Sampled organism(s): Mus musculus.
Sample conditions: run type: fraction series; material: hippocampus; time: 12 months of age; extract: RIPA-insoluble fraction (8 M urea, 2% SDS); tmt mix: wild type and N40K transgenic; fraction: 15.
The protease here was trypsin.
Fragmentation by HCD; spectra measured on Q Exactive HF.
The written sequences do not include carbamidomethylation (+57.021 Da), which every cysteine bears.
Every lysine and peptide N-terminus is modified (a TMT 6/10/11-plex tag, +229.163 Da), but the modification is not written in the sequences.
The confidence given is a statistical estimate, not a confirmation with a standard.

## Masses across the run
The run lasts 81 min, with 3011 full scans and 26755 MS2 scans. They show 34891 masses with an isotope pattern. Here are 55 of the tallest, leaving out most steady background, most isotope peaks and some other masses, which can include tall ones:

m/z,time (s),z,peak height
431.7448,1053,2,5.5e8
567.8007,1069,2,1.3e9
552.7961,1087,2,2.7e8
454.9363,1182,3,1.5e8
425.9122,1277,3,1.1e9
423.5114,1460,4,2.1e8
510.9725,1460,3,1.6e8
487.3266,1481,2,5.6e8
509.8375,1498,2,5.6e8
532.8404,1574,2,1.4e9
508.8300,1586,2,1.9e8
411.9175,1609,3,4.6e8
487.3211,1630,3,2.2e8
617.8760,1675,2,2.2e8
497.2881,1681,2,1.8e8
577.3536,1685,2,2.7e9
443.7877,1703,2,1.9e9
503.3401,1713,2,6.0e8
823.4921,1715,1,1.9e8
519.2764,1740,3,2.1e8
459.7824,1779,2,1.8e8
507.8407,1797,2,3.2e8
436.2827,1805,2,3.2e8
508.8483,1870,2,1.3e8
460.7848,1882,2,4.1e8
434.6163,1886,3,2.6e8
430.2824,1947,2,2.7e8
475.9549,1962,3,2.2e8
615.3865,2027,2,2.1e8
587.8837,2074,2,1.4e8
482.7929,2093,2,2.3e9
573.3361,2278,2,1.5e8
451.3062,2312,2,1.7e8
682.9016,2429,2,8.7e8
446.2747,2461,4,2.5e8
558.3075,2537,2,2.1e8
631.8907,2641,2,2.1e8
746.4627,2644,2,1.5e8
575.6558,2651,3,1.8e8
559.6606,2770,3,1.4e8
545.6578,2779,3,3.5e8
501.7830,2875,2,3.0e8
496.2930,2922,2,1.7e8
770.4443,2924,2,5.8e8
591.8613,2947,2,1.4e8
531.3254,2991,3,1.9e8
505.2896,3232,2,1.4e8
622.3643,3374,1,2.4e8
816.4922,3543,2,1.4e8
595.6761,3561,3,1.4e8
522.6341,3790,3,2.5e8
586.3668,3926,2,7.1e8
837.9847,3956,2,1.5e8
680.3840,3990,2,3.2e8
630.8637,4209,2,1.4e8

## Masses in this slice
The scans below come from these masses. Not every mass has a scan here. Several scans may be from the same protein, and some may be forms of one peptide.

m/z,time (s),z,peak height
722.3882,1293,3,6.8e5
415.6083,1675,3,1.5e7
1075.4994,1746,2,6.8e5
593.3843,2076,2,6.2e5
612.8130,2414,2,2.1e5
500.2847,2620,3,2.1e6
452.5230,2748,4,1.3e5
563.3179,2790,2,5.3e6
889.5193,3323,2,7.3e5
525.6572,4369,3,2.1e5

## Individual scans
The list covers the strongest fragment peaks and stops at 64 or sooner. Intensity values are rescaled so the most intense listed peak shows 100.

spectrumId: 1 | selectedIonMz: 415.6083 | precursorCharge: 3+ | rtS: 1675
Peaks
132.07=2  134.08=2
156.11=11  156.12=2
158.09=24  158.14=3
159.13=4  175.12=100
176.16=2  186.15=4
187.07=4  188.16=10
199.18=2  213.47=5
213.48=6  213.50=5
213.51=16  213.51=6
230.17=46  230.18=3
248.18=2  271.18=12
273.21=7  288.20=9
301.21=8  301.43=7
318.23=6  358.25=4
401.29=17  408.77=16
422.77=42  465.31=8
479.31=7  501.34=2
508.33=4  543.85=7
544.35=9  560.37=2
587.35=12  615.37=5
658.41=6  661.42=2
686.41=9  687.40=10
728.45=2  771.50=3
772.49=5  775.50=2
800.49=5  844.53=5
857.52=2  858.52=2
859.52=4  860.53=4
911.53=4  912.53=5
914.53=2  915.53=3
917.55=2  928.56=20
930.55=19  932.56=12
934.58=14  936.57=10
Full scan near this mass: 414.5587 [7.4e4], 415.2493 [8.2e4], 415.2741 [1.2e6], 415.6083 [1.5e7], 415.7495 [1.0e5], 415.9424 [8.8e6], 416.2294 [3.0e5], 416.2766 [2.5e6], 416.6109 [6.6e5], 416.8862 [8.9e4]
Matched peaks: 158.09 -> y1-17, 175.12 -> y1, 187.07 -> internal GE, 230.17 -> whole tag, 271.18 -> y2-17, 273.21 -> a1, 288.20 -> y2, 301.21 -> b1, 358.25 -> b3^2, 401.29 -> y3, 422.77 -> b4^2, 479.31 -> b5^2, 587.35 -> y5, 844.53 -> b4
Proposed sequence: AKGEILR (secure, 99%)
From: WD repeat-containing protein 7 (Wdr7, Q920I9)

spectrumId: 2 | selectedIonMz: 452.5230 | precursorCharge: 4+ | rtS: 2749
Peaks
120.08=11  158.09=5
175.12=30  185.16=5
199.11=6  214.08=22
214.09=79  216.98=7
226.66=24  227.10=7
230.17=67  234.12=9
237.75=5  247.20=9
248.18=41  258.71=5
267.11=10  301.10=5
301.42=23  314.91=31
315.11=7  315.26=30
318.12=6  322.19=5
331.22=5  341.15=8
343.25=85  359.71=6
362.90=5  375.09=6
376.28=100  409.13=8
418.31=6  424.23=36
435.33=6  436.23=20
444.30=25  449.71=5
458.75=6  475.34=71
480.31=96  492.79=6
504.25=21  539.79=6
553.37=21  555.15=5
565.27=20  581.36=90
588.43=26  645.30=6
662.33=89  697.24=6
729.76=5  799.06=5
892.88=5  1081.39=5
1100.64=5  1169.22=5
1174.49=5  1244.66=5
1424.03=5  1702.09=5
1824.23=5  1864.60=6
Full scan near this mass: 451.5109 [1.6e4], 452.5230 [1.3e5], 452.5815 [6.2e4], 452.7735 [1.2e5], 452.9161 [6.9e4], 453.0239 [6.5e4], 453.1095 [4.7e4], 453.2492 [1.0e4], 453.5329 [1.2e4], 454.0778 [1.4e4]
Matched peaks: 230.17 -> whole tag, 331.22 -> b1, 359.71 -> b4^2, 376.28 -> y1, 424.23 -> b5^2, 444.30 -> b2, 475.34 -> y2, 504.25 -> b6^2, 553.37 -> a3, 581.36 -> b3, 588.43 -> y3
Proposed sequence: TLHHECVILVK (secure, 99%)
From: ADP-sugar pyrophosphatase (Nudt5, Q9JKX6)

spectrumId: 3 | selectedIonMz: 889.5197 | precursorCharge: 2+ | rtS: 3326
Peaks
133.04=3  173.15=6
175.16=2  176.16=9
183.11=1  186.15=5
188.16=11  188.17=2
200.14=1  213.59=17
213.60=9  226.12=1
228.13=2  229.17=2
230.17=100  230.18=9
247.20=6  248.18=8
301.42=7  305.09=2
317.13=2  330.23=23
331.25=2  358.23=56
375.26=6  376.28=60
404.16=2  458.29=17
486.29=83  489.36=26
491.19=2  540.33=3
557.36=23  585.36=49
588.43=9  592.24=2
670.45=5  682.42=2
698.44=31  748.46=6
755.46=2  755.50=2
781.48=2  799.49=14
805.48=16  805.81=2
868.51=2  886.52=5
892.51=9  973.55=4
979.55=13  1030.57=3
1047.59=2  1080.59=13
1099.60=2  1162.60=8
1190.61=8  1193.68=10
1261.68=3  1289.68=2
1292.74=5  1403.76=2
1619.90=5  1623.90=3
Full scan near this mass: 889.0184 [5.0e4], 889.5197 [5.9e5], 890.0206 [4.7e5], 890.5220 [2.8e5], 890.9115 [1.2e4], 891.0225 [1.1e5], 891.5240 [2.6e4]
Matched peaks: 133.04 -> immonium C(cam), 200.14 -> internal QV-28, 228.13 -> internal QV, 230.17 -> whole tag, 305.09 -> internal SGC, 317.13 -> internal GCV, 330.23 -> a1, 358.23 -> b1, 376.28 -> y1, 404.16 -> internal SGCV, 458.29 -> a2, 486.29 -> b2, 489.36 -> y2, 557.36 -> a3, 585.36 -> b3, 588.43 -> y3, 670.45 -> a4, 698.44 -> b4, 748.46 -> y4, 781.48 -> b5-18, 799.49 -> b5, 805.48 -> y5, 868.51 -> b6-18, 886.52 -> b6, 892.51 -> y6, 973.55 -> b7, 979.55 -> y7, 1030.57 -> b8, 1080.59 -> y8, 1162.60 -> a9, 1190.61 -> b9, 1193.68 -> y9, 1261.68 -> a10, 1289.68 -> b10, 1292.74 -> y10
Proposed sequence: QQVLTSSGCVIK (secure, 99%)
From: Protein CLEC16A (Clec16a, Q80U30)

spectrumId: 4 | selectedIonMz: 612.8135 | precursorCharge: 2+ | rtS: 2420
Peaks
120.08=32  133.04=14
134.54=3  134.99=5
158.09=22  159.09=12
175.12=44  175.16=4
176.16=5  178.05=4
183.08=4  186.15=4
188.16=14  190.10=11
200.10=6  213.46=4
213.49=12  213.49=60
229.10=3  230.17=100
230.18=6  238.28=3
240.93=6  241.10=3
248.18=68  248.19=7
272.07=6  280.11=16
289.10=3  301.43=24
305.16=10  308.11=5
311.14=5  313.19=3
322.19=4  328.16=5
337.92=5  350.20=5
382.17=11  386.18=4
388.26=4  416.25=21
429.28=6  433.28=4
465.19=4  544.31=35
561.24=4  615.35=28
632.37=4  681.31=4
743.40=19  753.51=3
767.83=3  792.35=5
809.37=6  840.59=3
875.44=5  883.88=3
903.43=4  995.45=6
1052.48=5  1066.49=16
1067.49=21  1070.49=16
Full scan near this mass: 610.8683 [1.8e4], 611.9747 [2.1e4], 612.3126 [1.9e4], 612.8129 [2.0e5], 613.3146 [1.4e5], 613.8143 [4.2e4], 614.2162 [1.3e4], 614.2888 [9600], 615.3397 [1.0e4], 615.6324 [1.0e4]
Matched peaks: 120.08 -> immonium F, 133.04 -> immonium C(cam), 158.09 -> y1-17, 159.09 -> immonium W, 175.12 -> y1, 230.17 -> whole tag, 305.16 -> y2-17, 322.19 -> y2, 328.16 -> internal QAQ, 388.26 -> a1, 416.25 -> b1, 465.19 -> y3-17, 544.31 -> b2, 615.35 -> b3, 681.31 -> y5, 743.40 -> b4, 792.35 -> y6-17, 809.37 -> y6, 875.44 -> a5, 903.43 -> b5
Proposed sequence: WQAQCFR (secure, 99%)
From: Ras-associating and dilute domain-containing protein (Radil, Q69Z89)

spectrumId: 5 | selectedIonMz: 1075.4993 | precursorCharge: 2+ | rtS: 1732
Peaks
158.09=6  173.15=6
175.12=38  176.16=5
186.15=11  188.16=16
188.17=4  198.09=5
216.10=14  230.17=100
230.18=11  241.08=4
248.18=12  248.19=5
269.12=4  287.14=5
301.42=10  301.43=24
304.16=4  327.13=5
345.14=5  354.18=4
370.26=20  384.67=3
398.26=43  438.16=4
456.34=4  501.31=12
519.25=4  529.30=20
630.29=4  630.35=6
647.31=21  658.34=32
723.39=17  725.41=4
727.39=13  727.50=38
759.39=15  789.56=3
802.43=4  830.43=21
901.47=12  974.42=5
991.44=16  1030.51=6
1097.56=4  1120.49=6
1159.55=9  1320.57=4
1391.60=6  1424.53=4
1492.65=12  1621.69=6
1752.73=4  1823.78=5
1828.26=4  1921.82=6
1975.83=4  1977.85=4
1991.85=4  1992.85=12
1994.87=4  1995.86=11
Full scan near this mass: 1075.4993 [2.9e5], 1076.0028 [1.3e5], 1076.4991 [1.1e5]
Matched peaks: 158.09 -> y1-17, 175.12 -> y1, 198.09 -> internal NT-18, 216.10 -> internal NT, 230.17 -> whole tag, 287.14 -> y2-17, 304.16 -> y2, 327.13 -> internal ENT-18, 345.14 -> internal ENT, 370.26 -> a2, 398.26 -> b2, 501.31 -> a3, 519.25 -> y4, 529.30 -> b3, 630.29 -> y5-17, 630.35 -> a4, 647.31 -> y5, 658.34 -> b4, 759.39 -> b5, 802.43 -> a6, 830.43 -> b6, 901.47 -> b7, 974.42 -> y8-17, 991.44 -> y8, 1030.51 -> b8, 1120.49 -> y9, 1159.55 -> b9, 1320.57 -> y11, 1391.60 -> y12, 1492.65 -> y13, 1621.69 -> y14, 1752.73 -> y15, 1823.78 -> y16
Proposed sequence: PAMETAAEENTEQSQER (secure, 99%)
From: Neuronal membrane glycoprotein M6-b (Gpm6b, P35803)

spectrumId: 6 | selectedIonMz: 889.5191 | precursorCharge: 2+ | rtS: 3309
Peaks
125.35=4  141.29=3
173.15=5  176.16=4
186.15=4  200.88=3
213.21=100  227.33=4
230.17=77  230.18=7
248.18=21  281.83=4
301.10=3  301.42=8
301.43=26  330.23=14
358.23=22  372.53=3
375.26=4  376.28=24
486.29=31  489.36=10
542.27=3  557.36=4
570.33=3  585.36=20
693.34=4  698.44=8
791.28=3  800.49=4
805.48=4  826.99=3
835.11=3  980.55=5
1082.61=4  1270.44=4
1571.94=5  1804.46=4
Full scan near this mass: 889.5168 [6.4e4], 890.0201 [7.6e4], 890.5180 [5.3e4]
Same precursor as scan 3 and at about the same time. The peaks in common include that scan's b1, b2, b3, b4, y1, y2 and y5.
Matched peaks: 230.17 -> whole tag, 330.23 -> a1, 358.23 -> b1, 376.28 -> y1, 486.29 -> b2, 489.36 -> y2, 557.36 -> a3, 585.36 -> b3, 698.44 -> b4, 805.48 -> y5
Proposed sequence: QQVLTSSGCVIK (secure, 99%)
From: Protein CLEC16A (Clec16a, Q80U30)

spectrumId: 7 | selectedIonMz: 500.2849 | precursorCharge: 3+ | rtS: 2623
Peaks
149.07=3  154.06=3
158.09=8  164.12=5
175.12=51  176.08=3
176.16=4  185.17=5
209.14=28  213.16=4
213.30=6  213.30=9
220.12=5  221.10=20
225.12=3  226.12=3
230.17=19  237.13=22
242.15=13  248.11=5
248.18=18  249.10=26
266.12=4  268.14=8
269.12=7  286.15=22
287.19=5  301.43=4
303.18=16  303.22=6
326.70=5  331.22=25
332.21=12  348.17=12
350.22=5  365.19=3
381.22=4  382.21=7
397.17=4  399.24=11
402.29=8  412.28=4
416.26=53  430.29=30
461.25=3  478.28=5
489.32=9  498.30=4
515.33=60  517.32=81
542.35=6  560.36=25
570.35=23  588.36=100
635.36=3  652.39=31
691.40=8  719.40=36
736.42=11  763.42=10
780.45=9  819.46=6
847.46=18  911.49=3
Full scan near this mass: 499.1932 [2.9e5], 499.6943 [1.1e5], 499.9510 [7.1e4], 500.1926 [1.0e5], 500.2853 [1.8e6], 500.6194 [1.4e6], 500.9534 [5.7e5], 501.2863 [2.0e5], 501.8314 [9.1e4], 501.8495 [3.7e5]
Matched peaks: 158.09 -> y1-17, 175.12 -> y1, 185.17 -> internal VL-28, 209.14 -> internal HV-28, 213.16 -> internal VL, 230.17 -> whole tag, 237.13 -> internal HV, 242.15 -> internal LQ, 266.12 -> internal QH, 286.15 -> y2-17, 303.18 -> y2, 303.22 -> a1, 326.70 -> y5^2, 331.22 -> b1, 350.22 -> internal HVL, 365.19 -> internal QHV, 397.17 -> internal MQH, 399.24 -> y3-17, 402.29 -> a2, 412.28 -> b2-18, 416.26 -> y3, 430.29 -> b2, 478.28 -> internal QHVL, 489.32 -> a3, 498.30 -> y4-17, 515.33 -> y4, 517.32 -> b3, 560.36 -> a4, 570.35 -> b4-18, 588.36 -> b4, 635.36 -> y5-17, 652.39 -> y5, 691.40 -> a5, 719.40 -> b5, 763.42 -> y6-17, 780.45 -> y6, 819.46 -> a6, 847.46 -> b6, 911.49 -> y7
Proposed sequence: TVSAMQHVLQR (secure, 99%)
From: Pyridoxal kinase (Pdxk, Q8K183)

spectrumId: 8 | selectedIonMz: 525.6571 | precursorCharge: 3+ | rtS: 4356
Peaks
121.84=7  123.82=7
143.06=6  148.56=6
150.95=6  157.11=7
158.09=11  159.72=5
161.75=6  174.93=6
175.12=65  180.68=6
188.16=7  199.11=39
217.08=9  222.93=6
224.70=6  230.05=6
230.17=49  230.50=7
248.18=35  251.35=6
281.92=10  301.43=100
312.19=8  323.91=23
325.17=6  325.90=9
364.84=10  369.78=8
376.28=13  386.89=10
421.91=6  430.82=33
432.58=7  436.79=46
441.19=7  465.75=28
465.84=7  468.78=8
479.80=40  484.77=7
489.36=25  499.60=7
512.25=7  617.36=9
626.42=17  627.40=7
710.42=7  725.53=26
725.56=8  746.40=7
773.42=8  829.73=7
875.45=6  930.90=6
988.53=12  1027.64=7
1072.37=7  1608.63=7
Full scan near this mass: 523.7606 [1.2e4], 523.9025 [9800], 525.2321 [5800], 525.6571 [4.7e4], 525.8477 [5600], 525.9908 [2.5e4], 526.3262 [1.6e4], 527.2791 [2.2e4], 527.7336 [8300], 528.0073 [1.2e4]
Matched peaks: 157.11 -> y1-18, 158.09 -> y1-17, 175.12 -> y1, 230.17 -> whole tag, 479.80 -> b4^2, 617.36 -> y5, 627.40 -> b7-18^2, 746.40 -> y6, 875.45 -> y7, 988.53 -> y8
Proposed sequence: KLEELLSER (probable, 90%)
From: Protein PTHB1 (Bbs9, Q811G0)

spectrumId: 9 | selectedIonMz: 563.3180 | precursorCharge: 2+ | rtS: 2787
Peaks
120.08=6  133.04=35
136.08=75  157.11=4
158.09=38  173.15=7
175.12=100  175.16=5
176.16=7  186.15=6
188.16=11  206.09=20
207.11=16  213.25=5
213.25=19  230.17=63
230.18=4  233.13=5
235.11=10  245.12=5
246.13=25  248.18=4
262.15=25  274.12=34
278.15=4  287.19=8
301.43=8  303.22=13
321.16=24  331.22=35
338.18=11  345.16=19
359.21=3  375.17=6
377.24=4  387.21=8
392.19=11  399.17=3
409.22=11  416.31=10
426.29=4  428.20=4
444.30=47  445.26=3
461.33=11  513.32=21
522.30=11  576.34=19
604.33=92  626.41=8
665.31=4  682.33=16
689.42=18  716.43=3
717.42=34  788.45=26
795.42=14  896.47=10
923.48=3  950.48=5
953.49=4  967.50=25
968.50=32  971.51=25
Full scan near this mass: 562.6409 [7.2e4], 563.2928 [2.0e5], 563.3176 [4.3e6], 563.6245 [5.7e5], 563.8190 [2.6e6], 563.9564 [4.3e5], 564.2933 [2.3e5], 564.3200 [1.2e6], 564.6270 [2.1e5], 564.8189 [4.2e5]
Matched peaks: 133.04 -> immonium C(cam), 136.08 -> immonium Y, 157.11 -> y1-18, 158.09 -> y1-17, 175.12 -> y1, 207.11 -> internal AY-28, 230.17 -> whole tag, 235.11 -> internal AY, 246.13 -> internal IC-28, 274.12 -> internal IC, 303.22 -> a1, 321.16 -> y2-17, 331.22 -> b1, 338.18 -> y2, 345.16 -> internal CIA, 387.21 -> internal ICI, 392.19 -> y3-17, 409.22 -> y3, 416.31 -> a2, 426.29 -> b2-18, 444.30 -> b2, 522.30 -> y4, 576.34 -> a3, 604.33 -> b3, 665.31 -> y5-17, 682.33 -> y5, 689.42 -> a4, 717.42 -> b4, 788.45 -> b5, 795.42 -> y6
Proposed sequence: TICIAYR (uncertain, 45%); else TICLAYR (outside chance, 25%); else TLCIAYR (outside chance, 25%)
Mass alone cannot separate the I and L versions.
From: Calcium-transporting ATPase (Atp2b3, Q0VF55) (or a close relative)

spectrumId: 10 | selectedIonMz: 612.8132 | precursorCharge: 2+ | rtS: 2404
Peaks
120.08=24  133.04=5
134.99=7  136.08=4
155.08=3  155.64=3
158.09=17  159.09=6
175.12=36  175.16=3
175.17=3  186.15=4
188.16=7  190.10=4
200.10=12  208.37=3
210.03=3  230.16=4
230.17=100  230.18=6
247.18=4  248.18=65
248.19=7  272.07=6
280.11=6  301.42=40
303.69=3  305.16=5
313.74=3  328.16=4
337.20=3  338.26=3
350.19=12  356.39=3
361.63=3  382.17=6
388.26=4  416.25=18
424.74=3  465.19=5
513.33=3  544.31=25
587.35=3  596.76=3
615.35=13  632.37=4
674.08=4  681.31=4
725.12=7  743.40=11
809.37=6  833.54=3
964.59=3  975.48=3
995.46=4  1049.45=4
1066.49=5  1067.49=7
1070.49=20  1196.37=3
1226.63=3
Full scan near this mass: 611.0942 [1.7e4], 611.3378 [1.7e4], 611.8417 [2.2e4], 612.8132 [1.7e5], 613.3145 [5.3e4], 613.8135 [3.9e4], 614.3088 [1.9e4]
Same precursor as scan 4 and at about the same time. Recurring here: that scan's b1, b2, b3, b4, y1, y5 and y6.
Matched peaks: 120.08 -> immonium F, 133.04 -> immonium C(cam), 158.09 -> y1-17, 159.09 -> immonium W, 175.12 -> y1, 230.17 -> whole tag, 305.16 -> y2-17, 328.16 -> internal QAQ, 388.26 -> a1, 416.25 -> b1, 465.19 -> y3-17, 544.31 -> b2, 587.35 -> a3, 615.35 -> b3, 681.31 -> y5, 743.40 -> b4, 809.37 -> y6
Proposed sequence: WQAQCFR (probable, 95%)
From: Ras-associating and dilute domain-containing protein (Radil, Q69Z89)

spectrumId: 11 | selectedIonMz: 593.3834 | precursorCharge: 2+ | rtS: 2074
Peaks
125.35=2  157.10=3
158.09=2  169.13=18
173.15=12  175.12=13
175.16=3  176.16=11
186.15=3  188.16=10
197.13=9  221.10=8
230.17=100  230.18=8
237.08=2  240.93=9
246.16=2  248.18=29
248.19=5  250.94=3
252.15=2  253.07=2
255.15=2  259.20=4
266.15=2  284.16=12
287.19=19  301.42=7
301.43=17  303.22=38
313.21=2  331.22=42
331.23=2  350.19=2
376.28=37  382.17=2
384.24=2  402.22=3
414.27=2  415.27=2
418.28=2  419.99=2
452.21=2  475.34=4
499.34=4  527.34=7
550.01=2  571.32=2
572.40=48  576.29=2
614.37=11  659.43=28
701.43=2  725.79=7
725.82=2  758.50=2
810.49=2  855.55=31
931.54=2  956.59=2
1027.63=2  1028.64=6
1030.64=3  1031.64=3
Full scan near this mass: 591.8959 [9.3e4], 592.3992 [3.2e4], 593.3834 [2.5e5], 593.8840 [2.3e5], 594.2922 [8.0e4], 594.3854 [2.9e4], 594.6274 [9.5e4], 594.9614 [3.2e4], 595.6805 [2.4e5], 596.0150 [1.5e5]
Matched peaks: 169.13 -> internal PV-28, 197.13 -> internal PV, 230.17 -> whole tag, 266.15 -> internal PVS-18, 284.16 -> internal PVS, 303.22 -> a1, 331.22 -> b1, 376.28 -> y1, 475.34 -> y2, 499.34 -> a3, 527.34 -> b3, 572.40 -> y3, 614.37 -> b4, 659.43 -> y4, 758.50 -> y5, 810.49 -> b6, 855.55 -> y6
Proposed sequence: TPVSPVK (secure, 99%)
From: Ribosomal protein S6 kinase beta-1 (Rps6kb1, Q8BSK8)

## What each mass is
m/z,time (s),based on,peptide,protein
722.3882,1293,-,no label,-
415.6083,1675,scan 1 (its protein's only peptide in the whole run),AKGEILR,Wdr7 (rests on one peptide)
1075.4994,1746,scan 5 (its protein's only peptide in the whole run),PAMETAAEENTEQSQER,Gpm6b (rests on one peptide)
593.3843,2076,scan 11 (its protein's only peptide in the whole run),TPVSPVK,Rps6kb1 (rests on one peptide)
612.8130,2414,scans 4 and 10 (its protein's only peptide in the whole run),WQAQCFR,Radil (rests on one peptide)
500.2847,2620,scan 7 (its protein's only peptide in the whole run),TVSAMQHVLQR,Pdxk (rests on one peptide)
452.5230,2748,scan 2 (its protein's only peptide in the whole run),TLHHECVILVK,Nudt5 (rests on one peptide)
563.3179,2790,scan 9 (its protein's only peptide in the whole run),TICIAYR (I or L uncertain),Atp2b3 (or a close relative) (rests on one peptide)
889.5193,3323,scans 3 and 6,QQVLTSSGCVIK,Clec16a
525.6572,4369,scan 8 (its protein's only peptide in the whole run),KLEELLSER,Bbs9 (rests on one peptide)